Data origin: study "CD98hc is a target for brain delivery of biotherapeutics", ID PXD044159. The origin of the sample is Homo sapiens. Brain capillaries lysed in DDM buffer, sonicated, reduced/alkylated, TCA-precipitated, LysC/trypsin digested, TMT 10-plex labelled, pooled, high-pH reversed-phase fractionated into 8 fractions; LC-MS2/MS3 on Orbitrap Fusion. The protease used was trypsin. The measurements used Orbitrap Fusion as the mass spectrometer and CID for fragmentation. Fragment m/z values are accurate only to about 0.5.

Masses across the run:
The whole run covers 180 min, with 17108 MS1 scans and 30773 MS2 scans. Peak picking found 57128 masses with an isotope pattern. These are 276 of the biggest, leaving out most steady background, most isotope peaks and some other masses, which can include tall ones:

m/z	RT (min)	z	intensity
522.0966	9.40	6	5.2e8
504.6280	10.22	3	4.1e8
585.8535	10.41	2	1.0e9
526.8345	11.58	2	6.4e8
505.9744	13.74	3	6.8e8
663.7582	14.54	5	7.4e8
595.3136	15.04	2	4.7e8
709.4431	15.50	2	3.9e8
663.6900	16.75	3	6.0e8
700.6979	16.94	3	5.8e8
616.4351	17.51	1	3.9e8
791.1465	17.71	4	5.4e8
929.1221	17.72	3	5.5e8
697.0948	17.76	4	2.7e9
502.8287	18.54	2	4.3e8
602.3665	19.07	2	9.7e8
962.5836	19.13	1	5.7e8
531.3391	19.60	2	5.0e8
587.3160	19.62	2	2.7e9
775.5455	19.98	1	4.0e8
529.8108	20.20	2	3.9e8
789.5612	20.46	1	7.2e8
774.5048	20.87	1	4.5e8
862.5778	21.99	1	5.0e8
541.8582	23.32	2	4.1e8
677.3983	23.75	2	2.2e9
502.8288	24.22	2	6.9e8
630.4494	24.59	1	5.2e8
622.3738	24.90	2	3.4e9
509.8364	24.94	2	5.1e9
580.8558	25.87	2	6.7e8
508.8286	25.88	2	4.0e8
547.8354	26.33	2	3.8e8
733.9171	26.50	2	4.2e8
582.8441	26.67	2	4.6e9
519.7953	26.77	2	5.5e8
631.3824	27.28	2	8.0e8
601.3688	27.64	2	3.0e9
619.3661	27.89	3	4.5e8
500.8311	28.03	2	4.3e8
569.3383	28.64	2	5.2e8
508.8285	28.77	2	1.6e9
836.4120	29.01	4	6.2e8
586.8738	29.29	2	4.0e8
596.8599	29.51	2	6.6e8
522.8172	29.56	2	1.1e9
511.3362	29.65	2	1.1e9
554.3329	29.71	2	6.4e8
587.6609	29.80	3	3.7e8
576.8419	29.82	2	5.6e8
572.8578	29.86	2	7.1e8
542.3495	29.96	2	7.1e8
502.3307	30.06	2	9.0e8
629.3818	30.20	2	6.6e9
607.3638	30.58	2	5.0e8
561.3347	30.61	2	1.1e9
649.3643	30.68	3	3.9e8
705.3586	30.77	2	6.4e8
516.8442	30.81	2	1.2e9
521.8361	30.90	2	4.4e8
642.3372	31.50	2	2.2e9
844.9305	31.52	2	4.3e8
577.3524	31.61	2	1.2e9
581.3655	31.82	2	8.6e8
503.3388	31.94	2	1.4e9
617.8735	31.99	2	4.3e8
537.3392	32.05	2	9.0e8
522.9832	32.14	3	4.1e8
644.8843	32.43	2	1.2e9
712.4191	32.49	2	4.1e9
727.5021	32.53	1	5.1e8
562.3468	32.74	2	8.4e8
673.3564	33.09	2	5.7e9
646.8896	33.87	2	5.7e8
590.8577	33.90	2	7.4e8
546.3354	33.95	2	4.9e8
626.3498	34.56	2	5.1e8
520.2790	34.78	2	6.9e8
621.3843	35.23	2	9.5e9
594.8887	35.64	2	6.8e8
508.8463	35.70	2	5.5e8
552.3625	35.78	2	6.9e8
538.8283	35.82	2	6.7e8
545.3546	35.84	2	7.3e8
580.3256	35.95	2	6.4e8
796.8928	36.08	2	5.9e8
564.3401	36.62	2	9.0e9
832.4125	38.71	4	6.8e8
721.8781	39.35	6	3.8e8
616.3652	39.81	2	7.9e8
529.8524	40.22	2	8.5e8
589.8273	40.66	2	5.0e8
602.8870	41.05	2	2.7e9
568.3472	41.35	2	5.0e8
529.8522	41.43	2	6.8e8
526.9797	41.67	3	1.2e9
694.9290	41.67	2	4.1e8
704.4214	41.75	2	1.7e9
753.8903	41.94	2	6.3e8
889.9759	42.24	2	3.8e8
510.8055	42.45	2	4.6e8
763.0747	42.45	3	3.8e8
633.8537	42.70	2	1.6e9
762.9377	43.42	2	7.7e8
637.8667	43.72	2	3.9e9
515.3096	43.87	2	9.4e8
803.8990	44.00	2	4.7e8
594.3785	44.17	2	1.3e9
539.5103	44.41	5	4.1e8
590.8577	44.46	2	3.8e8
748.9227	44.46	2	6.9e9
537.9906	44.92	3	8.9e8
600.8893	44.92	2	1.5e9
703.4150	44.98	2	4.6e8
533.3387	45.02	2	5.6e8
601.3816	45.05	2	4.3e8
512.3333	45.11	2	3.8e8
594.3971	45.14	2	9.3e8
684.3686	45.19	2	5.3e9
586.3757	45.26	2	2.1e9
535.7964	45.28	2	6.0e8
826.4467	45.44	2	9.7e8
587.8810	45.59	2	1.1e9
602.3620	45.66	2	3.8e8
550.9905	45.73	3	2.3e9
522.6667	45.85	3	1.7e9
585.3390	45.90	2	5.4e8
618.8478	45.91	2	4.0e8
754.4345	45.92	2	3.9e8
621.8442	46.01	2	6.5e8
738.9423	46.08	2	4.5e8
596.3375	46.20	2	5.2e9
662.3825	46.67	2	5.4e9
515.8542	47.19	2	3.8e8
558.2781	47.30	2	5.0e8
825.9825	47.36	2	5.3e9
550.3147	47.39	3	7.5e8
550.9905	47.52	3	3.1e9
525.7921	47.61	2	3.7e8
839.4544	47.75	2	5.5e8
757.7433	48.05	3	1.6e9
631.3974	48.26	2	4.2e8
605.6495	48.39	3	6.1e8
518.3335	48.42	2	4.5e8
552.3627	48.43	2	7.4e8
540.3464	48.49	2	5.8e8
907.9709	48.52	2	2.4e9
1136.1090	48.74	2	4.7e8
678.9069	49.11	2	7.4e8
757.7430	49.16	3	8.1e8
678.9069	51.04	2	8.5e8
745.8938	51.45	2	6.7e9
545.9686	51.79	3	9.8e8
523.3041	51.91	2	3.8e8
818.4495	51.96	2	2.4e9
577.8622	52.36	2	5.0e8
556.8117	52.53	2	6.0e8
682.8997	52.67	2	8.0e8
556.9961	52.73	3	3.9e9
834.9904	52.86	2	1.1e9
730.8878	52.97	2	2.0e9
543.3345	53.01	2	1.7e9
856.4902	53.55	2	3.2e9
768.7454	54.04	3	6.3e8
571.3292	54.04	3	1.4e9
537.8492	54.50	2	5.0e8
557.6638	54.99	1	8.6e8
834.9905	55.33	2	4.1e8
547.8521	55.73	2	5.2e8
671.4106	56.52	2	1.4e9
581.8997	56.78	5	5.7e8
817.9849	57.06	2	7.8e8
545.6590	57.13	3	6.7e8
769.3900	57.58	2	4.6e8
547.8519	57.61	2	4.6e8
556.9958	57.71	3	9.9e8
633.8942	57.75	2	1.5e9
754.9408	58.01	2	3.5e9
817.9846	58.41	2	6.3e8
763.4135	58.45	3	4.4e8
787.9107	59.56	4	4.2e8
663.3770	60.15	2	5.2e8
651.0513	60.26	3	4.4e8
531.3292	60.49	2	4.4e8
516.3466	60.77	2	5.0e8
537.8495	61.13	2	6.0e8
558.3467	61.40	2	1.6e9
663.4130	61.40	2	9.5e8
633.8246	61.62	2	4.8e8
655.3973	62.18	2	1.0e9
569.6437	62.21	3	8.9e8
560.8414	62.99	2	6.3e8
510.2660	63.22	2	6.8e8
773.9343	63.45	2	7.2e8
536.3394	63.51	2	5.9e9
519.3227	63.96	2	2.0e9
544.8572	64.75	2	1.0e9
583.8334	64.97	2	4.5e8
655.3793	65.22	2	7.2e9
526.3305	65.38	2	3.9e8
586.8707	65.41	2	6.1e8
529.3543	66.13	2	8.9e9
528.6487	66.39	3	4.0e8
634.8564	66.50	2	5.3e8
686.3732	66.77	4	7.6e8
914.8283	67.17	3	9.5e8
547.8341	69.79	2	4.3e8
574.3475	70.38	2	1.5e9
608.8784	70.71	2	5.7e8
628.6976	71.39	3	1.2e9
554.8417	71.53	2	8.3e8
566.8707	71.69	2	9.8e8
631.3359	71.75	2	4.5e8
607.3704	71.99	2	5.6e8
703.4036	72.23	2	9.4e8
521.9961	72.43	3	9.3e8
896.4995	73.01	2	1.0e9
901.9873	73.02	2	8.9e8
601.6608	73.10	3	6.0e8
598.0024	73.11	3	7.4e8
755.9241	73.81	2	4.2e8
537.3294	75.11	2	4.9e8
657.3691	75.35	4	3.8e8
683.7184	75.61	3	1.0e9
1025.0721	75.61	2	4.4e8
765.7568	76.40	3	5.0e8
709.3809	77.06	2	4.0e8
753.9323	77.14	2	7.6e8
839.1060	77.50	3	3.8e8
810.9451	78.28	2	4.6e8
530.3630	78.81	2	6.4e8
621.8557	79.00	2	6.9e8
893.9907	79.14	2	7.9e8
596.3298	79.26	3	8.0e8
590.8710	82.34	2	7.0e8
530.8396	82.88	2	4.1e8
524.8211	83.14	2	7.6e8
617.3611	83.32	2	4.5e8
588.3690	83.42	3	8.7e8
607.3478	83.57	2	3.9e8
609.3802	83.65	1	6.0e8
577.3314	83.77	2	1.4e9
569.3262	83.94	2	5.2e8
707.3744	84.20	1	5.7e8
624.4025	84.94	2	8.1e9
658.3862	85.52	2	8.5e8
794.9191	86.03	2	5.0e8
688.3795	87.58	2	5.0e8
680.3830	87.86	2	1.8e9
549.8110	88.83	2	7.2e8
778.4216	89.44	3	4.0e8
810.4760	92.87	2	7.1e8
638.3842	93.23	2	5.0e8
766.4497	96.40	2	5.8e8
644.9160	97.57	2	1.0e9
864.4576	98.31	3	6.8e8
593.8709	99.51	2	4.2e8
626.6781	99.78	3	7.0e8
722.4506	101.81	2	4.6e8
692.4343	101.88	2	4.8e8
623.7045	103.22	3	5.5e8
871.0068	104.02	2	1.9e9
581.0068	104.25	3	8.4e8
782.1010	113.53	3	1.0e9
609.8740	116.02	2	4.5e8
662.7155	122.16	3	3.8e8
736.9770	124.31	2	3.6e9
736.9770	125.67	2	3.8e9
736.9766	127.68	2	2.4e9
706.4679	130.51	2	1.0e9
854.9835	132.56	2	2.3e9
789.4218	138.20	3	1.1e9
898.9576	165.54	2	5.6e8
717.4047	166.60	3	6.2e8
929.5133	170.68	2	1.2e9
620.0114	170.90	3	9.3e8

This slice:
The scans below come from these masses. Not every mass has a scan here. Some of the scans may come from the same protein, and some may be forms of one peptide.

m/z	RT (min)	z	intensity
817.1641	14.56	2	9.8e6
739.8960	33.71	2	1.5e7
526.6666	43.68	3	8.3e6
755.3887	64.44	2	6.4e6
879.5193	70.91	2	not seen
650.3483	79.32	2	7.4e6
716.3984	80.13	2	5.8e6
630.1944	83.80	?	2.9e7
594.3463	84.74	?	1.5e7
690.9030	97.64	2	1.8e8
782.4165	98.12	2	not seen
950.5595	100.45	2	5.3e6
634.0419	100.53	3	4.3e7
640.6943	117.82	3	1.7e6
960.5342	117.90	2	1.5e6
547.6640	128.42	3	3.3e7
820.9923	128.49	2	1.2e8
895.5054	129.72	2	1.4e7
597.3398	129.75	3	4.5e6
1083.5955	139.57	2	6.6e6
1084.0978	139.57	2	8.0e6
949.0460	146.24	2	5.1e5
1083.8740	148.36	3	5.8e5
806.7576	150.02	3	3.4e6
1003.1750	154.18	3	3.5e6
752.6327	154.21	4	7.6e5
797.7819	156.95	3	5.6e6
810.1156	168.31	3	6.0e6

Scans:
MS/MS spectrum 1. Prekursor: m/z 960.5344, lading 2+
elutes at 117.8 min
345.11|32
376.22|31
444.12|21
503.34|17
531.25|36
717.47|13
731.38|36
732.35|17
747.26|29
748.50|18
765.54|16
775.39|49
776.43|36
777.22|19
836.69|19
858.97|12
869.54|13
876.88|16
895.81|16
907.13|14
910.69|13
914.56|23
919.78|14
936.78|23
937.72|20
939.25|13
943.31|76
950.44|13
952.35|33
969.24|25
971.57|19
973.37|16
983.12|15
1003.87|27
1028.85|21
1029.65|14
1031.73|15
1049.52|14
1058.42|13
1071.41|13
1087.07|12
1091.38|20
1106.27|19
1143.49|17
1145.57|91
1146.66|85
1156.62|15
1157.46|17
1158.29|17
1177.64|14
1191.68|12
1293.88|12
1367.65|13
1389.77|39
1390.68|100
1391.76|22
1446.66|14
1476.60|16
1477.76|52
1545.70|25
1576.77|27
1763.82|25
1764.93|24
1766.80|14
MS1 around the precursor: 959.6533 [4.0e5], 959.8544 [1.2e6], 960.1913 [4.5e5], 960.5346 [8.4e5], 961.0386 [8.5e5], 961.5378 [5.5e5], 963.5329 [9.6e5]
Interpreted peaks: 376.22 is y1 | 1145.57 is y9 | 1389.77 is y11 | 345.11 is b1 | 444.12 is b2 | 531.25 is b3 | 775.39 is b5 | 971.57 is b7 | 1156.62 is b9 | 503.34 is a3 | 952.35 is parent-NH3²⁺
What it could be: {"(tmt)-DVSPFPVNAGMTVK(tmt)": "99%"}

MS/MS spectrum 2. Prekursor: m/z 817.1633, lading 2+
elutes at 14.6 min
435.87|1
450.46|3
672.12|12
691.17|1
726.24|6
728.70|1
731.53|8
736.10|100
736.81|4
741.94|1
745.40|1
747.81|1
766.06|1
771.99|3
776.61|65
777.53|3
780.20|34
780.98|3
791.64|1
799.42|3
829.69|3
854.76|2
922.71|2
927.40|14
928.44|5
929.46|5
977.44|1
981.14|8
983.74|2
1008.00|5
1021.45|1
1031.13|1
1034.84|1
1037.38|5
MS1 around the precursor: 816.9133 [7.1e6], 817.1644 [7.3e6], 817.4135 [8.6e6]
Interpreted peaks: none
What it could be: unassigned

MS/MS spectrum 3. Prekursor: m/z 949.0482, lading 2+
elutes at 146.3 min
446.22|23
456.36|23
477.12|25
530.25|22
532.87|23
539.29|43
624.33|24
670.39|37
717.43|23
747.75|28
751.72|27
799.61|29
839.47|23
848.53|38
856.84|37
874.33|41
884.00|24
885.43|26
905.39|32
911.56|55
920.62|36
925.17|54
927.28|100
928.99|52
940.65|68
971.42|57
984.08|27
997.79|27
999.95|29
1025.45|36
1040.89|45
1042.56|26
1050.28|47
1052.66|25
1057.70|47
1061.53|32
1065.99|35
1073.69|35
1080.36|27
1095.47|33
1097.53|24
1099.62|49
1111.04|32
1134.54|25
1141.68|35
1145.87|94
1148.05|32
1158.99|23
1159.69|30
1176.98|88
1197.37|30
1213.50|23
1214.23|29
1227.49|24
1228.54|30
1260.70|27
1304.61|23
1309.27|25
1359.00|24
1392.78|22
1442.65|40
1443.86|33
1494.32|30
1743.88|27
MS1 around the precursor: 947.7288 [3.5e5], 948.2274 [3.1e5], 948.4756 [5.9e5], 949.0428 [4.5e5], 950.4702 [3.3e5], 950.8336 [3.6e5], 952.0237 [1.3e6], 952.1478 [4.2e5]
Interpreted peaks: 1227.49 is y8 | 456.36 is b2 | 670.39 is b4 | 799.61 is b5 | 839.47 is y5-NH3 | 539.29 is b3-H2O
What it could be: {"(tmt)-ILTLENQVYSMK(tmt)": "90%"}

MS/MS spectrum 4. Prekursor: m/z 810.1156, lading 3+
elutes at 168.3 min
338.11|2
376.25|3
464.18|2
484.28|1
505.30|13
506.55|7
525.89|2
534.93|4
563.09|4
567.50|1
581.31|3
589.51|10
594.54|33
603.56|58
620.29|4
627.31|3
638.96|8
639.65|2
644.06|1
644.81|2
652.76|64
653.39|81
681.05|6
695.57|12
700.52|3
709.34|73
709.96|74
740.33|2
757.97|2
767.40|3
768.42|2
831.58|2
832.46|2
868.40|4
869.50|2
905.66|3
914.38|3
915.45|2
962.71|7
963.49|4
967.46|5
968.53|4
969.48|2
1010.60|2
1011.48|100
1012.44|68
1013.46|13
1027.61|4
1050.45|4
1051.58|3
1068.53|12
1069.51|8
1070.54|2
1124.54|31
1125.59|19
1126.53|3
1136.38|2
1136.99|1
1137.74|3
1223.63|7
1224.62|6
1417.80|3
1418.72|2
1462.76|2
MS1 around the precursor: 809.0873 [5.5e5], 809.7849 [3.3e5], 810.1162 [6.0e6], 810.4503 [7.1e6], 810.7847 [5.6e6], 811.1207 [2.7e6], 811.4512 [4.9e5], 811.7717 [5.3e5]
Interpreted peaks: 376.25 is y1 | 505.30 is y2 | 620.29 is y3 | 767.40 is y4 | 914.38 is y5 | 1011.48 is y6 | 1124.54 is y7 | 1223.63 is y8 | 681.05 is y9²⁺ | 464.18 is b2 | 627.31 is b3 | 740.33 is b4 | 868.40 is b5 | 967.46 is b6 | 1068.53 is b7 | 603.56 is b8²⁺ | 652.76 is b9²⁺ | 1417.80 is b10 | 709.34 is b10²⁺ | 757.97 is b11²⁺ | 831.58 is b12²⁺ | 962.71 is b14²⁺ | 1050.45 is b7-H2O | 594.54 is b8-H2O²⁺ | 700.52 is b10-H2O²⁺ | 768.42 is y4 M+1 | 869.50 is b5 M+1 | 968.53 is b6 M+1 | 1012.44 is y6 M+1 | 1069.51 is b7 M+1 | 1125.59 is y7 M+1 | 1224.62 is y8 M+1 | 1418.72 is b10 M+1
What it could be: {"(tmt)-YAYIQVTHVIPFFDEK(tmt)": "99%"}

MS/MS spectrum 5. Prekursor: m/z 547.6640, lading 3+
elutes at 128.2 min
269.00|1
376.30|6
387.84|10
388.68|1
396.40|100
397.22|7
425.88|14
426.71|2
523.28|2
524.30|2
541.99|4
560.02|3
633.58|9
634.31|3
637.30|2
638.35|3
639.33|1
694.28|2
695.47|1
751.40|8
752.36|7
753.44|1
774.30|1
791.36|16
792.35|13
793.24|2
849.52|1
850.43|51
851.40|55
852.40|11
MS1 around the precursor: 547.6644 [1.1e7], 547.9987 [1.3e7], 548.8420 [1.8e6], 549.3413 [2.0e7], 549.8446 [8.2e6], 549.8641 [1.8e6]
Interpreted peaks: 637.30 is y3 | 791.36 is y5 | 396.40 is y5²⁺ | 638.35 is b4 | 751.40 is b5 | 850.43 is b6 | 425.88 is b6²⁺ | 633.58 is b10²⁺ | 387.84 is y5-NH3²⁺ | 639.33 is b4 M+1
What it could be: {"(tmt)-PVPDLVPGNFK(tmt)": "99%"}

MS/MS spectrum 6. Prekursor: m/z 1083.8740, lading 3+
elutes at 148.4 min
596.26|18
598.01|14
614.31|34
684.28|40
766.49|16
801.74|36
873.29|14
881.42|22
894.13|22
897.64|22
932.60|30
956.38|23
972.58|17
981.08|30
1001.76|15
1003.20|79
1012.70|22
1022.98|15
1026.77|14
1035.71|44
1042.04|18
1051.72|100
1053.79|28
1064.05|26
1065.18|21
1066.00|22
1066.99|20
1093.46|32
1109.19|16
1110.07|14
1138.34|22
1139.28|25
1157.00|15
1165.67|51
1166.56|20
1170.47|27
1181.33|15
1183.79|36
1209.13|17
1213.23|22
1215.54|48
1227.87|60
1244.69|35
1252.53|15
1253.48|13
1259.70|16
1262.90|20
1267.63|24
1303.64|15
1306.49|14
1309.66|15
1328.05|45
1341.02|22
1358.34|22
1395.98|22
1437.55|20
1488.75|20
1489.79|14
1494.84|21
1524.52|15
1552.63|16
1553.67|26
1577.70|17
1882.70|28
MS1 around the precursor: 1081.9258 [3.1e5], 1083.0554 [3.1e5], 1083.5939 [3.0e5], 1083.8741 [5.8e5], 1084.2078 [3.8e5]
Interpreted peaks: 1244.69 is y9 | 1303.64 is y20²⁺ | 684.28 is b9²⁺ | 801.74 is b11²⁺ | 881.42 is b12²⁺ | 1003.20 is b14²⁺ | 1051.72 is b15²⁺ | 1109.19 is b16²⁺ | 1165.67 is b17²⁺ | 1215.54 is b18²⁺ | 1437.55 is b22²⁺ | 932.60 is y14-H2O²⁺
What it could be: {"(tmt)-NWISQLQMHAYC(cam)ENPDIVLC(cam)GNK(tmt) selected as M+1": "95%"}

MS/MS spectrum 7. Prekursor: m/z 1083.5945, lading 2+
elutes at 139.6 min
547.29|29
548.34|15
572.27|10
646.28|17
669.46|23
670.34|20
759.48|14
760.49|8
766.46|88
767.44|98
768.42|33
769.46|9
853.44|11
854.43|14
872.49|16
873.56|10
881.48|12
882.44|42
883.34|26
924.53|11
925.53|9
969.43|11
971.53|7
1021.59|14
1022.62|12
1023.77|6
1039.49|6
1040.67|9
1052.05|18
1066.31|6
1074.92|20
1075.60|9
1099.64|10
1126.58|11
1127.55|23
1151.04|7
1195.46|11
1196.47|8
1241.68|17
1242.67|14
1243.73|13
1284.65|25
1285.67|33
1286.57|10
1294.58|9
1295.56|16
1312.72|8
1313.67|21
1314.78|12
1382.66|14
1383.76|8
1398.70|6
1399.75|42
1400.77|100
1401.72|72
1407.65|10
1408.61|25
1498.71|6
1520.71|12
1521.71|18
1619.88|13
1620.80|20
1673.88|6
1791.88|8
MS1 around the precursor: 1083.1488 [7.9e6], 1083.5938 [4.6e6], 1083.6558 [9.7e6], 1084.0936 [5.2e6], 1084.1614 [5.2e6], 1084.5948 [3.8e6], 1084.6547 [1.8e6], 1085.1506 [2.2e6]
Interpreted peaks: 547.29 is y3 | 646.28 is y4 | 759.48 is y5 | 872.49 is y6 | 971.53 is y7 | 1099.64 is y8 | 1284.65 is y10 | 1399.75 is y11 | 767.44 is b4 | 882.44 is b5 | 1195.46 is b8 | 1294.58 is b9 | 1407.65 is b10 | 1520.71 is b11 | 1619.88 is b12 | 1382.66 is y11-NH3 | 1039.49 is a7 | 854.43 is a5 or y6-H2O | 760.49 is y5 M+1 | 768.42 is b4 M+1 | 873.56 is y6 M+1 | 883.34 is b5 M+1 | 1196.47 is b8 M+1 | 1383.76 is y11-NH3 M+1
What it could be: {"(tmt)-TYSWDNAQVILVGNK(tmt)": "45%", "(tmt)-TYSWDNAQVLLVGNK(tmt)": "45%"}
The I/L forms fit the peaks equally well.

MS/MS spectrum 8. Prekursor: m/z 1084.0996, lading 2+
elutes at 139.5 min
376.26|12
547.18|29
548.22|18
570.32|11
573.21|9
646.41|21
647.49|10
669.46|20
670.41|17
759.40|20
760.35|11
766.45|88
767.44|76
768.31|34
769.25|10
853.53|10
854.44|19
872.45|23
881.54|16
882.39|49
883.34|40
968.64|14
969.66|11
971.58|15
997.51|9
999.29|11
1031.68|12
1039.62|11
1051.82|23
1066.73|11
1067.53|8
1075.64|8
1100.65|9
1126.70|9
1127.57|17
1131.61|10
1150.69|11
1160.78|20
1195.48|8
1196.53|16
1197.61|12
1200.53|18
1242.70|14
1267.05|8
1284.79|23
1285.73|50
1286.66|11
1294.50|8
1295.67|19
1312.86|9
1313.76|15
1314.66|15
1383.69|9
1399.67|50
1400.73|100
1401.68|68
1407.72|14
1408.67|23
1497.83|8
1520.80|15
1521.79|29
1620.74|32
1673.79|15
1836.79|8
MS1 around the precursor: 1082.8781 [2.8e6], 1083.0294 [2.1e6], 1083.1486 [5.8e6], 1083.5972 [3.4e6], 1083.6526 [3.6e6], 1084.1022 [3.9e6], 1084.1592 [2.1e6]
Interpreted peaks: 376.26 is y1 | 547.18 is y3 | 646.41 is y4 | 759.40 is y5 | 872.45 is y6 | 971.58 is y7 | 1100.65 is y8 | 1285.73 is y10 | 1400.73 is y11 | 1673.79 is y13 | 1836.79 is y14 | 882.39 is b5 | 1196.53 is b8 | 1295.67 is b9 | 1408.67 is b10 | 1521.79 is b11 | 1620.74 is b12 | 1383.69 is y11-NH3 | 854.44 is a5 or y6-H2O | 647.49 is y4 M+1 | 760.35 is y5 M+1 | 1197.61 is b8 M+1 | 1286.66 is y10 M+1 | 1401.68 is y11 M+1
What it could be: {"(tmt)-TYSWDNAQ(deam)VLLVGNK(tmt)": "80%", "(tmt)-TYSWDNAQ(deam)VILVGNK(tmt)": "5%"}
The I/L forms fit the peaks equally well.

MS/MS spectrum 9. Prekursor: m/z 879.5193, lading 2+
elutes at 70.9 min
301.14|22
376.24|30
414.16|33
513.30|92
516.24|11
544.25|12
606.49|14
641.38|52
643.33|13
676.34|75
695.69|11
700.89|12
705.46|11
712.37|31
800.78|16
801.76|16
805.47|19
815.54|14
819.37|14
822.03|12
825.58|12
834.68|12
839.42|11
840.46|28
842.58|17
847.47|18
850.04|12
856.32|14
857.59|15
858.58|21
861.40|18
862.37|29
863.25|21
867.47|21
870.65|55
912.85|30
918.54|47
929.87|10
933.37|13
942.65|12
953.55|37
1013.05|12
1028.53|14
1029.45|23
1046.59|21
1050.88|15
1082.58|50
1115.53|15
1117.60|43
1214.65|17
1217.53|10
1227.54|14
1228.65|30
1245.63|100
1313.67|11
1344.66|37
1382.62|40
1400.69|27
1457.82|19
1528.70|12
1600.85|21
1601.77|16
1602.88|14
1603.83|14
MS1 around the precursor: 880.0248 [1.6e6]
Interpreted peaks: 376.24 is y1 | 676.34 is y3 | 805.47 is y4 | 918.54 is y5 | 1046.59 is y6 | 1117.60 is y7 | 1245.63 is y8 | 1344.66 is y9 | 1457.82 is y10 | 301.14 is b1 | 414.16 is b2 | 641.38 is b4 | 712.37 is b5 | 840.46 is b6 | 953.55 is b7 | 1082.58 is b8 | 1382.62 is b10 | 1028.53 is y6-H2O | 513.30 is y2 or b3 | 1227.54 is b9-H2O or y8-H2O | 870.65 is parent-H2O²⁺
What it could be: {"(tmt)-ALVQAQLEYHK(tmt)": "99%"}

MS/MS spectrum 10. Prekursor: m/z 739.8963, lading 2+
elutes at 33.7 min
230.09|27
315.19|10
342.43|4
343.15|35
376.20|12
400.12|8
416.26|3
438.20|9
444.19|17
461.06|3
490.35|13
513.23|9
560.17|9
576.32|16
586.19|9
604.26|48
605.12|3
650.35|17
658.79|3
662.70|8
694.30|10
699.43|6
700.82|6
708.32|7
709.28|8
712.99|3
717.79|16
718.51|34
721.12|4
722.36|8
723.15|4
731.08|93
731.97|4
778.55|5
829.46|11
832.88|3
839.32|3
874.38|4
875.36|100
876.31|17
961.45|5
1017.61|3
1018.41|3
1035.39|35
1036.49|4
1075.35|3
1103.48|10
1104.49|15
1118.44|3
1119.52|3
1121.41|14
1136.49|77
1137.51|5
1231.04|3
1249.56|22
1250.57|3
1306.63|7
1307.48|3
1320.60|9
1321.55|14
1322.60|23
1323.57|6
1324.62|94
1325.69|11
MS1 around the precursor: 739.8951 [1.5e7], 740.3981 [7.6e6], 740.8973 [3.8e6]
Interpreted peaks: 376.20 is y1 | 490.35 is y2 | 650.35 is y3 | 875.36 is y5 | 438.20 is y5²⁺ | 1035.39 is y6 | 1136.49 is y7 | 343.15 is b1 | 444.19 is b2 | 604.26 is b3 | 829.46 is b5 | 1103.48 is b7 | 1118.44 is y7-H2O | 586.19 is b3-H2O | 315.19 is a1 | 416.26 is a2 | 576.32 is a3 | 961.45 is a6 | 731.08 is parent-H2O²⁺ | 605.12 is b3 M+1 | 876.31 is y5 M+1 | 1036.49 is y6 M+1 | 1137.51 is y7 M+1
What it could be: {"(tmt)-LTC(cam)PQC(cam)NK(tmt)": "99%"}

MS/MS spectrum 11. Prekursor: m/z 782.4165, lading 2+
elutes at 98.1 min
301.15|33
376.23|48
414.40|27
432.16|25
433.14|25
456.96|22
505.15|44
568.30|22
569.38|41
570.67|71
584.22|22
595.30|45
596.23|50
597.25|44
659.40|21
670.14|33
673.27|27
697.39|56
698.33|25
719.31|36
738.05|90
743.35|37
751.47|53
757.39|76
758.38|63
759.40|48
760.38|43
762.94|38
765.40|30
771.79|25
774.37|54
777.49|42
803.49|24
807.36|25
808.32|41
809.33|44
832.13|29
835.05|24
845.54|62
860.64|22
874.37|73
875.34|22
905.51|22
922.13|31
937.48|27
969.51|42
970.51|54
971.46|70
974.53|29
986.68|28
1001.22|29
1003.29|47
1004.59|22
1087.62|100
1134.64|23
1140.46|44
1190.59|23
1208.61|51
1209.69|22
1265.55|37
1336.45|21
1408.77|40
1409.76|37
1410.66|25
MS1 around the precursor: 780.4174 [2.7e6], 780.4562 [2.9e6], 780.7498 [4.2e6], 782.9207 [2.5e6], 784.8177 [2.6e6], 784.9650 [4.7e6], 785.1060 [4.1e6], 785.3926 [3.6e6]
Interpreted peaks: 376.23 is y1 | 757.39 is y4 | 969.51 is y6 | 301.15 is b1 | 432.16 is b2 | 595.30 is b3 | 807.36 is b5 | 970.51 is b6
What it could be: {"(tmt)-AMYPDYFAK(tmt)": "70%"}

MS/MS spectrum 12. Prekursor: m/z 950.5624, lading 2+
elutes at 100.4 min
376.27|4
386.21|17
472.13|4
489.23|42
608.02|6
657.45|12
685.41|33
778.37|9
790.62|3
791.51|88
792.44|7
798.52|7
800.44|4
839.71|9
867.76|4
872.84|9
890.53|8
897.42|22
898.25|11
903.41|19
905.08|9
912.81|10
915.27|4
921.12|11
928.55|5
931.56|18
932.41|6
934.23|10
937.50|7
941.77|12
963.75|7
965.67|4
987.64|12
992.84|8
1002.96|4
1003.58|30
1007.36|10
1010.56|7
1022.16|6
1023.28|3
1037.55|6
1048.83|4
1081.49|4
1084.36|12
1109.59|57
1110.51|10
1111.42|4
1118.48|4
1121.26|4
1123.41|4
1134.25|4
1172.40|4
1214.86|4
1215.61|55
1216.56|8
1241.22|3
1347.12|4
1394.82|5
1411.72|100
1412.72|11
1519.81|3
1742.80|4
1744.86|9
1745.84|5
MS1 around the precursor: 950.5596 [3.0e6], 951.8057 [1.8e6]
Relative to scan 5, this peptide measures about 259.14 Da heavier. The peaks in common include that scan's y5. Shifted by that mass: scan 5's b4 to 897.42 (b6 here), b5 to 1010.56 (b7 here), b6 to 1109.59 (b8 here).
Interpreted peaks: 376.27 is y1 | 791.51 is y5 | 890.53 is y6 | 1003.58 is y7 | 1118.48 is y8 | 1215.61 is y9 | 1411.72 is y11 | 489.23 is b2 | 685.41 is b4 | 897.42 is b6 | 1010.56 is b7 | 1109.59 is b8 | 1394.82 is y11-NH3 | 472.13 is b2-NH3 | 657.45 is a4 | 941.77 is parent-H2O²⁺ | 792.44 is y5 M+1 | 898.25 is b6 M+1 | 1110.51 is b8 M+1 | 1216.56 is y9 M+1 | 1412.72 is y11 M+1
What it could be: {"MK(tmt)PVPDLVPGNFK(tmt)": "99%"}

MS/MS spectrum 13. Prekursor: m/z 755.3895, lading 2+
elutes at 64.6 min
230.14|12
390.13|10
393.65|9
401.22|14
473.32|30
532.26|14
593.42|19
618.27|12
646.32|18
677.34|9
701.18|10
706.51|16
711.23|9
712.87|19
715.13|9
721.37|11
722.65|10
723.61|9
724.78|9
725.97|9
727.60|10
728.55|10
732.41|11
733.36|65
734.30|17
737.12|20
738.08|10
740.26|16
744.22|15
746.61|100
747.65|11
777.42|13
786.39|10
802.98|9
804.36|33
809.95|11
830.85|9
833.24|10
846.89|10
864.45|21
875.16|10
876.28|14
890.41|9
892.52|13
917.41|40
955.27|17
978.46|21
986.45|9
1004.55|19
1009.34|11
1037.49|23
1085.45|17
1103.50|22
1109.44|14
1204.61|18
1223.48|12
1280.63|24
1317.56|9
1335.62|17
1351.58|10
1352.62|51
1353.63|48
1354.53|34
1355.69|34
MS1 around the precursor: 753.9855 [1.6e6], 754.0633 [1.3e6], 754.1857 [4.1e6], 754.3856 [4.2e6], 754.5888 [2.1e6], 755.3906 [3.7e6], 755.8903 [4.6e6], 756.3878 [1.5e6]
Interpreted peaks: 593.42 is y5 | 706.51 is y6 | 777.42 is y7 | 864.45 is y8 | 978.46 is y9 | 1109.44 is y10 | 1223.48 is y11 | 401.22 is b2 | 532.26 is b3 | 646.32 is b4 | 733.36 is b5 | 804.36 is b6 | 917.41 is b7 | 1004.55 is b8 | 1103.50 is b9 | 1204.61 is b10 | 1335.62 is b11 | 390.13 is y3-NH3 | 786.39 is b6-H2O | 986.45 is b8-H2O | 1085.45 is b9-H2O | 1317.56 is b11-H2O | 618.27 is a4 | 746.61 is parent-H2O²⁺ | 734.30 is b5 M+1
What it could be: {"(tmt)-GNMNSAISVTMR": "99%"}

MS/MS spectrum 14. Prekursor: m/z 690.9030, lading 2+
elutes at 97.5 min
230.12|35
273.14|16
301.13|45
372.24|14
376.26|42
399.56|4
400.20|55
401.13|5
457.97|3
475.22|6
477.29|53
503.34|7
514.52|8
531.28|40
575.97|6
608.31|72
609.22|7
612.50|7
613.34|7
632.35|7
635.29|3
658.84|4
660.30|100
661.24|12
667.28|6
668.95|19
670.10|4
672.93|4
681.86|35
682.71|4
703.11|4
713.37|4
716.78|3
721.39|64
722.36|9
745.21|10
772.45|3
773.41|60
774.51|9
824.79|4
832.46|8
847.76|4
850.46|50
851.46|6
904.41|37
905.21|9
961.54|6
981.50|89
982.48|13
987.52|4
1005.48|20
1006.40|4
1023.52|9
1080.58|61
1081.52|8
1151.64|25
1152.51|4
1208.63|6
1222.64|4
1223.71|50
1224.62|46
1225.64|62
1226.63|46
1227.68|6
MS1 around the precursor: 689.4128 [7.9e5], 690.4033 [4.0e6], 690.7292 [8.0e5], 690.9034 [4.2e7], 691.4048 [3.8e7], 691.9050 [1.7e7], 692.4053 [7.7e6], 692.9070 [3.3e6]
Interpreted peaks: 376.26 is y1 | 477.29 is y2 | 608.31 is y3 | 721.39 is y4 | 850.46 is y5 | 981.50 is y6 | 1080.58 is y7 | 301.13 is b1 | 400.20 is b2 | 531.28 is b3 | 660.30 is b4 | 773.41 is b5 | 904.41 is b6 | 1005.48 is b7 | 832.46 is y5-H2O | 987.52 is b7-H2O | 273.14 is a1 | 372.24 is a2 | 503.34 is a3 | 632.35 is a4 | 681.86 is parent-H2O²⁺ | 401.13 is b2 M+1 | 609.22 is y3 M+1 | 661.24 is b4 M+1 | 722.36 is y4 M+1 | 774.51 is b5 M+1 | 851.46 is y5 M+1 | 982.48 is y6 M+1 | 1006.40 is b7 M+1 | 1081.52 is y7 M+1
What it could be: {"(tmt)-AVMEIMTK(tmt)": "99%"}

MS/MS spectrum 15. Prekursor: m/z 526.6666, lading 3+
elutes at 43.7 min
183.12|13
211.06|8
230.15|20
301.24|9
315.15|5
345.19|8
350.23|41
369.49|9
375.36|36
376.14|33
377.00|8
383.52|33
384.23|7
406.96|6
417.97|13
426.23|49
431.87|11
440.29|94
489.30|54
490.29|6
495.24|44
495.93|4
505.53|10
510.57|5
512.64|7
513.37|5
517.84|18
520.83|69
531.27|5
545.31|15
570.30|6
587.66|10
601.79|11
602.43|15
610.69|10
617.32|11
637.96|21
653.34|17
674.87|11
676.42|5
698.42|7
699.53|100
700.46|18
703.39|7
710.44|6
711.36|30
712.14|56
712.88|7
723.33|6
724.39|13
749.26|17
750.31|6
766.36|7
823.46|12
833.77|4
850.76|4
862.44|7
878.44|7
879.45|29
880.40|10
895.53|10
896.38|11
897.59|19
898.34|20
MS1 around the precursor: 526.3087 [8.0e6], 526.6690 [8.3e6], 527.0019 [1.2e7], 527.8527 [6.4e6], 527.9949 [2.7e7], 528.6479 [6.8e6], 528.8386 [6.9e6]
Interpreted peaks: 489.30 is y2 | 602.43 is y3 | 699.53 is y4 | 350.23 is y4²⁺ | 406.96 is y5²⁺ | 617.32 is y8²⁺ | 345.19 is b1 | 315.15 is b3²⁺ | 766.36 is b4 | 383.52 is b4²⁺ | 879.45 is b5 | 440.29 is b5²⁺ | 545.31 is b7²⁺ | 601.79 is b8²⁺ | 862.44 is b5-NH3 | 520.83 is parent-H2O³⁺ | 490.29 is y2 M+1 | 700.46 is y4 M+1 | 880.40 is b5 M+1
What it could be: {"(tmt)-DRQHLPLIK(tmt)": "99%"}

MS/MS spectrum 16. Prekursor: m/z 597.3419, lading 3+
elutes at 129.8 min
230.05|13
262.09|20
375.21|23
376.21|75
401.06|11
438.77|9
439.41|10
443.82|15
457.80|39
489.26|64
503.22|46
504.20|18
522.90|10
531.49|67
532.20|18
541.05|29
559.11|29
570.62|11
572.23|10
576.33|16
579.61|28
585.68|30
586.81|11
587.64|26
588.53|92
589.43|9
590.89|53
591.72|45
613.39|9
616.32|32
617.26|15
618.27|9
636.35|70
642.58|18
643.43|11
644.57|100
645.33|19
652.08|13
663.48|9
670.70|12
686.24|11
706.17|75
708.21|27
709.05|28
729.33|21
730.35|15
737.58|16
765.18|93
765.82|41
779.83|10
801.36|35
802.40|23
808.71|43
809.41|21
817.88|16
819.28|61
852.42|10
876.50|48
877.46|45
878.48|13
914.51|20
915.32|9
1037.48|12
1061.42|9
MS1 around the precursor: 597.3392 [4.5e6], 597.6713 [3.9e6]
Interpreted peaks: 262.09 is y2 | 375.21 is y3 | 503.22 is y4 | 616.32 is y5 | 729.33 is y6 | 876.50 is y7 | 438.77 is y7²⁺ | 572.23 is b3 | 686.24 is b4 | 801.36 is b5 | 914.51 is b6 | 457.80 is b6²⁺ | 1061.42 is b7 | 531.49 is b7²⁺ | 587.64 is b8²⁺ | 644.57 is b9²⁺ | 708.21 is b10²⁺ | 765.18 is b11²⁺ | 808.71 is b12²⁺ | 504.20 is y4 M+1 | 617.26 is y5 M+1 | 802.40 is b5 M+1 | 915.32 is b6 M+1
What it could be: {"(tmt)-TIQNDIM(ox)LLQLSR": "90%"}

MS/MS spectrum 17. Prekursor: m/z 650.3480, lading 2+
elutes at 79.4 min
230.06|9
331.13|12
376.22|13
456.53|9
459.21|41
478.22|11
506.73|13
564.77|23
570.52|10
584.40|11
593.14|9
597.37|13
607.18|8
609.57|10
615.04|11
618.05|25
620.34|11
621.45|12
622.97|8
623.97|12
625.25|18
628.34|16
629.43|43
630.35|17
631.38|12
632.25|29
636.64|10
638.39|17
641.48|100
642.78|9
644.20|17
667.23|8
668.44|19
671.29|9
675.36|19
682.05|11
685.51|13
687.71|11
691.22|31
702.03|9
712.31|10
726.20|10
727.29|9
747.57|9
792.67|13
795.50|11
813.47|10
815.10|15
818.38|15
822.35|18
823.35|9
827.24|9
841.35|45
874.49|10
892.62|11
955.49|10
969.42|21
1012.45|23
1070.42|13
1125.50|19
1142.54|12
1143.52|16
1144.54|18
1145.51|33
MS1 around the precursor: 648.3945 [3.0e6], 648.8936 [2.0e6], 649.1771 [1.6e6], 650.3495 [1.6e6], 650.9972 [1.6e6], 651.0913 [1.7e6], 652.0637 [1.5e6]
Interpreted peaks: 459.21 is y4 | 230.06 is y4²⁺ | 675.36 is y6 | 822.35 is y7 | 969.42 is y8 | 331.13 is b1 | 478.22 is b2 | 625.25 is b3 | 712.31 is b4 | 841.35 is b5 | 955.49 is b6 | 1012.45 is b7 | 1125.50 is b8 | 597.37 is a3 | 641.48 is parent-H2O²⁺
What it could be: {"(tmt)-TFFSENGLR": "99%"}

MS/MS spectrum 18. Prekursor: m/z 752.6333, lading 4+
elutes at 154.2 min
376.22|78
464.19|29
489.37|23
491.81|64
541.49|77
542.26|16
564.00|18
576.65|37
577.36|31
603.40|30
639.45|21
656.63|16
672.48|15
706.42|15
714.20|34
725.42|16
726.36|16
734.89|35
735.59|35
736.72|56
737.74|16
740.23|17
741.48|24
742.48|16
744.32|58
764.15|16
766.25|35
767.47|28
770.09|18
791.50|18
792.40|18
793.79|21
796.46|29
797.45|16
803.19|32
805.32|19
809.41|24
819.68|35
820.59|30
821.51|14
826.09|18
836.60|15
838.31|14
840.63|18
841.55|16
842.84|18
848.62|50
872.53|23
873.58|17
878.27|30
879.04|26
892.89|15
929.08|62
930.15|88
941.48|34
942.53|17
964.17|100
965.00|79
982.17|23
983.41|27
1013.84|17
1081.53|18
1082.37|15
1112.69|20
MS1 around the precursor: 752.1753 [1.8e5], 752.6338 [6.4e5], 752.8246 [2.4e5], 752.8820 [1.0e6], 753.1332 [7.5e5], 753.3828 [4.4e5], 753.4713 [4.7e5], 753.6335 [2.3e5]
Interpreted peaks: 376.22 is y1 | 489.37 is y2 | 603.40 is y3 | 564.00 is y7²⁺ | 734.89 is y10²⁺ | 791.50 is y11²⁺ | 848.62 is y13²⁺ | 964.17 is y15²⁺ | 464.19 is b2 | 1081.53 is b8 | 714.20 is b12²⁺ | 941.48 is b16²⁺ | 1112.69 is b19-H2O²⁺ | 1082.37 is b8 M+1
What it could be: {"(tmt)-YAPSGNYVAC(cam)GGLDNIC(cam)SIYNLK(tmt)": "99%"}

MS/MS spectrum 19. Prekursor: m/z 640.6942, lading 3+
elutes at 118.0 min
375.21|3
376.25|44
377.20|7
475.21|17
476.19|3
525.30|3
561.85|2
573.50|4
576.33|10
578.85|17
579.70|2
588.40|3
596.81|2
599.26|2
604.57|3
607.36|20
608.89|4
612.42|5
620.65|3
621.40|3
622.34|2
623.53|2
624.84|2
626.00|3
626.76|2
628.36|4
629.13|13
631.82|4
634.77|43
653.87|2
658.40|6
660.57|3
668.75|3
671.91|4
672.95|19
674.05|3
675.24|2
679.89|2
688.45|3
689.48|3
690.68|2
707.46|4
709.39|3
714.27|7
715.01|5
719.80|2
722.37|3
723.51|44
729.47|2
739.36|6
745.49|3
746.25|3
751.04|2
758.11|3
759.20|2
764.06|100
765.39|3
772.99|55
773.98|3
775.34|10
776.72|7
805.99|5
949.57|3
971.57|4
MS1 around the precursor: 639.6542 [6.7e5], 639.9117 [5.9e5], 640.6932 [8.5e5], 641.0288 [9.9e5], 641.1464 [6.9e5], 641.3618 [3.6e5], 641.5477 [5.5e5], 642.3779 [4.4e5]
Same neutral mass as scan 1, in a different charge state and at about the same time. Shared peaks include scan 1's b5, b7 and y1.
Interpreted peaks: 376.25 is y1 | 576.33 is y3 | 707.46 is y4 | 949.57 is y7 | 628.36 is b4 | 775.34 is b5 | 971.57 is b7 | 578.85 is b9²⁺ | 607.36 is b10²⁺ | 672.95 is b11²⁺ | 723.51 is b12²⁺ | 772.99 is b13²⁺ | 475.21 is y2 or y7²⁺ | 764.06 is b13-H2O²⁺ or y5 | 634.77 is parent-H2O³⁺ | 377.20 is y1 M+1
What it could be: {"(tmt)-DVSPFPVNAGMTVK(tmt)": "99%"}

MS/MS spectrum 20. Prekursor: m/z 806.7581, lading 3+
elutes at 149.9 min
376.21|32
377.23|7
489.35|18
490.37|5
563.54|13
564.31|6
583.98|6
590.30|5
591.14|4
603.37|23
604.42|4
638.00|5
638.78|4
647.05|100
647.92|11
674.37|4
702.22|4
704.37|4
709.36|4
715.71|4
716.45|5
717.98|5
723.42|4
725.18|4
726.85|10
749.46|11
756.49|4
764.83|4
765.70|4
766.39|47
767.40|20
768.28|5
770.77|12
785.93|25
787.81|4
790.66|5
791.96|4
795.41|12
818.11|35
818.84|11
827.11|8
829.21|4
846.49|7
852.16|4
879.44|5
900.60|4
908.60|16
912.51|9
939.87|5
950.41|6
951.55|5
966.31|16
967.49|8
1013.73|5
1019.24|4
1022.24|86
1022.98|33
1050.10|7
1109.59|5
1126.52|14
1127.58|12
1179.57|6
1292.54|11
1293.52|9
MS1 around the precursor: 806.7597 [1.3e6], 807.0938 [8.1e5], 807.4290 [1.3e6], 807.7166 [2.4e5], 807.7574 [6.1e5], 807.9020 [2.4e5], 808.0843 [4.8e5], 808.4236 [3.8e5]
Compared with scan 18, this peptide measures about 589.25 Da lighter. Shared peaks include that scan's y1, y2 and y3. Moved by the same mass, divided by the ion's charge: that scan's b16²⁺ to 647.05 (b10²⁺ here).
Interpreted peaks: 376.21 is y1 | 489.35 is y2 | 603.37 is y3 | 766.39 is y4 | 879.44 is y5 | 1126.52 is y7 | 723.42 is b4 | 950.41 is b7 | 1179.57 is b9 | 590.30 is b9²⁺ | 1292.54 is b10 | 647.05 is b10²⁺ | 726.85 is b11²⁺ | 770.77 is b12²⁺ | 827.11 is b13²⁺ | 908.60 is b14²⁺ | 1022.24 is b16²⁺ | 749.46 is y4-NH3 | 1109.59 is y7-NH3 | 818.11 is b13-H2O²⁺ | 377.23 is y1 M+1 | 490.37 is y2 M+1 | 604.42 is y3 M+1 | 767.40 is y4 M+1 | 951.55 is b7 M+1 | 1127.58 is y7 M+1 | 1293.52 is b10 M+1
What it could be: {"(tmt)-YVAC(cam)GGLDNIC(cam)SIYNLK(tmt)": "99%"}

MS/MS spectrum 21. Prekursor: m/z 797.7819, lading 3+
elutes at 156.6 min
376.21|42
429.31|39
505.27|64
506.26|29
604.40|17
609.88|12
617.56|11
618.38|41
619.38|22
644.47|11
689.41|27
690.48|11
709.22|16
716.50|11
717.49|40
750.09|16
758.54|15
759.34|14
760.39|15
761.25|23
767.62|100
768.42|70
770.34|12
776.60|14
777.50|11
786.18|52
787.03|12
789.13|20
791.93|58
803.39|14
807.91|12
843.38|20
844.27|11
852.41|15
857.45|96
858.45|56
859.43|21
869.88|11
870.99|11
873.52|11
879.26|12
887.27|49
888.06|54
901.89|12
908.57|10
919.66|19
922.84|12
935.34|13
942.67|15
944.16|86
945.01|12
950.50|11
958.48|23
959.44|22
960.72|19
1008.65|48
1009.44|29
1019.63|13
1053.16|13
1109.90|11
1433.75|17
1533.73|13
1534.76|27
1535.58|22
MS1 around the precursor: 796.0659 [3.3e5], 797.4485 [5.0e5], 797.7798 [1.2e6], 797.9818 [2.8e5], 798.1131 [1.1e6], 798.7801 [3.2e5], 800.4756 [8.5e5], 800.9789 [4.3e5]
Interpreted peaks: 376.21 is y1 | 505.27 is y2 | 618.38 is y3 | 689.41 is y4 | 760.39 is y5 | 857.45 is y6 | 429.31 is y6²⁺ | 958.48 is y7 | 716.50 is b4 | 803.39 is b5 | 1533.73 is b13 | 767.62 is b13²⁺ | 887.27 is b16²⁺ | 758.54 is b13-H2O²⁺ | 506.26 is y2 M+1 | 690.48 is y4 M+1 | 858.45 is y6 M+1
What it could be: {"(tmt)-LLLFSDGNSQGATPAAIEK(tmt) selected as M+1": "90%"}

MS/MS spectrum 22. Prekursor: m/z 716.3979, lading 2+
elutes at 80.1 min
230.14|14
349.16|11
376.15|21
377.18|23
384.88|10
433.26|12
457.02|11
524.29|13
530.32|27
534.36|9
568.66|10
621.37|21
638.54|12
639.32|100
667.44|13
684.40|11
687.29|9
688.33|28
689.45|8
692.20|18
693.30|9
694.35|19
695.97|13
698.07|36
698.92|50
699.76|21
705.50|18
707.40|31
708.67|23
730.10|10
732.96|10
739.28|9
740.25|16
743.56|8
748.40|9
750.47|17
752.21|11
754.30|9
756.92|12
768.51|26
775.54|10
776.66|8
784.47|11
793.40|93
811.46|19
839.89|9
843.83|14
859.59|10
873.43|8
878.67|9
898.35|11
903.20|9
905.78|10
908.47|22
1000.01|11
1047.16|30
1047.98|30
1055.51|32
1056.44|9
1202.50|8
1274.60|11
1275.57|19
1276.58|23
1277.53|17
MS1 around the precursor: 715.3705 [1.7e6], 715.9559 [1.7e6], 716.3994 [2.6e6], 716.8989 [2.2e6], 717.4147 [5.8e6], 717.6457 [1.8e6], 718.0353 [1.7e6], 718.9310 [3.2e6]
Interpreted peaks: 376.15 is y1 | 433.26 is y2 | 534.36 is y3 | 621.37 is y4 | 793.40 is y6 | 908.47 is y7 | 1055.51 is y8 | 377.18 is b1 | 524.29 is b2 | 639.32 is b3 | 740.25 is b4 | 811.46 is b5 | 898.35 is b6 | 349.16 is a1 | 707.40 is parent-H2O²⁺
What it could be: {"(tmt)-FFDTASTGK(tmt)": "99%"}

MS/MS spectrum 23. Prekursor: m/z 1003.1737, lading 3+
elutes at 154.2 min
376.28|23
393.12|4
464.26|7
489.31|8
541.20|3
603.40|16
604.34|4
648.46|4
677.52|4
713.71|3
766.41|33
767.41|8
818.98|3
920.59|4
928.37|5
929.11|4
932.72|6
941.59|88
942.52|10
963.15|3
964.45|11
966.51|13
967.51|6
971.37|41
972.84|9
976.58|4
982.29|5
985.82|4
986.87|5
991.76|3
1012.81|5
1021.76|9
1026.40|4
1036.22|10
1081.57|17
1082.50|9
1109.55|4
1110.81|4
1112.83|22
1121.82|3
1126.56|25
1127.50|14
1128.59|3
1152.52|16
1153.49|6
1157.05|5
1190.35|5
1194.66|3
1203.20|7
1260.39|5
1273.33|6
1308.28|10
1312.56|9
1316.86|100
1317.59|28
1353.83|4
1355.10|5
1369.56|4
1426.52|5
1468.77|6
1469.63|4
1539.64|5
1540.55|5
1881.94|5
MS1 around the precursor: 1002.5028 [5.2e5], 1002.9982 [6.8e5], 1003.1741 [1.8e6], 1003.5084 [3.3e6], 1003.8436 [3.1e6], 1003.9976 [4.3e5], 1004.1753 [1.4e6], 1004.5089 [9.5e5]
The same neutral mass as scan 18, at another charge and at about the same time. The peaks in common include that scan's b2, b8, b12²⁺, b16²⁺, y1, y2 and y3.
Interpreted peaks: 376.28 is y1 | 489.31 is y2 | 603.40 is y3 | 766.41 is y4 | 966.51 is y6 | 1126.56 is y7 | 1353.83 is y9 | 1468.77 is y10 | 928.37 is y14²⁺ | 1308.28 is y22²⁺ | 393.12 is b1 | 464.26 is b2 | 648.46 is b4 | 982.29 is b7 | 1081.57 is b8 | 1152.52 is b9 | 1312.56 is b10 | 1369.56 is b11 | 1426.52 is b12 | 713.71 is b12²⁺ | 1539.64 is b13 | 1881.94 is b16 | 941.59 is b16²⁺ | 1021.76 is b17²⁺ | 1203.20 is b20²⁺ | 1316.86 is b22²⁺ | 1109.55 is y7-NH3 | 818.98 is b14-H2O²⁺ | 964.45 is b7-H2O or y15²⁺ | 604.34 is y3 M+1 | 767.41 is y4 M+1 | 967.51 is y6 M+1 | 1082.50 is b8 M+1 | 1127.50 is y7 M+1 | 1153.49 is b9 M+1 | 1469.63 is y10 M+1 | 1540.55 is b13 M+1
What it could be: {"(tmt)-YAPSGNYVAC(cam)GGLDNIC(cam)SIYNLK(tmt)": "99%"}

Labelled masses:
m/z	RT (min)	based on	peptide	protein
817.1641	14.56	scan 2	unassigned	-
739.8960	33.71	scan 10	(tmt)-LTC(cam)PQC(cam)NK(tmt)	ZNF521
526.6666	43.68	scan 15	(tmt)-DRQHLPLIK(tmt)	FGA
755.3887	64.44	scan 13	(tmt)-GNMNSAISVTMR	DOCK9
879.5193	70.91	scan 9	(tmt)-ALVQAQLEYHK(tmt)	SH3GL2
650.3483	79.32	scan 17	(tmt)-TFFSENGLR	ZNF521 (or a close relative)
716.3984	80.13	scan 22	(tmt)-FFDTASTGK(tmt)	FGA
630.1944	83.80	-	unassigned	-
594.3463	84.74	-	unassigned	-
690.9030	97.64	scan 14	(tmt)-AVMEIMTK(tmt)	SH3GL2
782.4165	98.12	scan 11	(tmt)-AMYPDYFAK(tmt) (uncertain)	NDUFB9, if the peptide is right
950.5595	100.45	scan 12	MK(tmt)PVPDLVPGNFK(tmt)	FGA
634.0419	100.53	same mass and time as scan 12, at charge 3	MK(tmt)PVPDLVPGNFK(tmt)	FGA
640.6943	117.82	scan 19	(tmt)-DVSPFPVNAGMTVK(tmt)	DOCK9
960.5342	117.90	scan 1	(tmt)-DVSPFPVNAGMTVK(tmt)	DOCK9
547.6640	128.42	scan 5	(tmt)-PVPDLVPGNFK(tmt)	FGA
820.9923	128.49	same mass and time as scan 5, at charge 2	(tmt)-PVPDLVPGNFK(tmt)	FGA
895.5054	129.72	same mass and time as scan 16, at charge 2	(tmt)-TIQNDIM(ox)LLQLSR	CTSG
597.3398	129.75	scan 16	(tmt)-TIQNDIM(ox)LLQLSR	CTSG
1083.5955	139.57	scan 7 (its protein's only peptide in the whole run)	(tmt)-TYSWDNAQVILVGNK(tmt) (I or L uncertain)	RAB3C (or a close relative) (rests on one peptide)
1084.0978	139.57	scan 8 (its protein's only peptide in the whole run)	(tmt)-TYSWDNAQ(deam)VLLVGNK(tmt) (I or L uncertain)	RAB3C (or a close relative) (rests on one peptide)
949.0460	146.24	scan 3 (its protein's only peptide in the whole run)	(tmt)-ILTLENQVYSMK(tmt)	GOLGA4 (rests on one peptide)
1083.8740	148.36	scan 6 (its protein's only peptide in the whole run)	(tmt)-NWISQLQMHAYC(cam)ENPDIVLC(cam)GNK(tmt) selected as M+1	RAB27A (rests on one peptide)
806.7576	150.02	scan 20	(tmt)-YVAC(cam)GGLDNIC(cam)SIYNLK(tmt)	GNB1 (or a close relative)
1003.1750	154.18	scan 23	(tmt)-YAPSGNYVAC(cam)GGLDNIC(cam)SIYNLK(tmt)	GNB1 (or a close relative)
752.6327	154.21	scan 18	(tmt)-YAPSGNYVAC(cam)GGLDNIC(cam)SIYNLK(tmt)	GNB1 (or a close relative)
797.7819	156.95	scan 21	(tmt)-LLLFSDGNSQGATPAAIEK(tmt) selected as M+1	COL6A1
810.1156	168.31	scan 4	(tmt)-YAYIQVTHVIPFFDEK(tmt)	DOCK9

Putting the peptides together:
- Scans 1, 4, 13 and 19: 3 peptides of Dedicator of cytokinesis protein 9 (DOCK9, Q9BZ29). These scans cover residues 184-195, 1184-1197 and 1863-1878 of its 2069 residues.
- Scans 5, 12, 15 and 22: 4 peptides of Fibrinogen alpha chain (FGA, P02671). These scans cover residues 217-238 and 519-527 of its 866 residues.
- Scans 7 and 8: 2 peptides of Ras-related protein Rab-3C (RAB3C, Q96E17). These scans cover residues 130-144 of its 227 residues. Each could also come from a close relative.
- Scans 9 and 14: 2 peptides of Endophilin-A1 (SH3GL2, Q99962). These scans cover residues 46-53 and 217-227 of its 352 residues.
- Scans 10 and 17: 2 peptides of Zinc finger protein 521 (ZNF521, Q96K83). These scans cover residues 664-671 and 938-946 of its 1311 residues. 1 of the peptides could also come from a close relative.
- Scans 18, 20 and 23: 2 peptides of Guanine nucleotide-binding protein G(I)/G(S)/G(T) subunit beta-1 (GNB1, P62873). These scans cover residues 105-127 of its 340 residues. Each could also come from a close relative.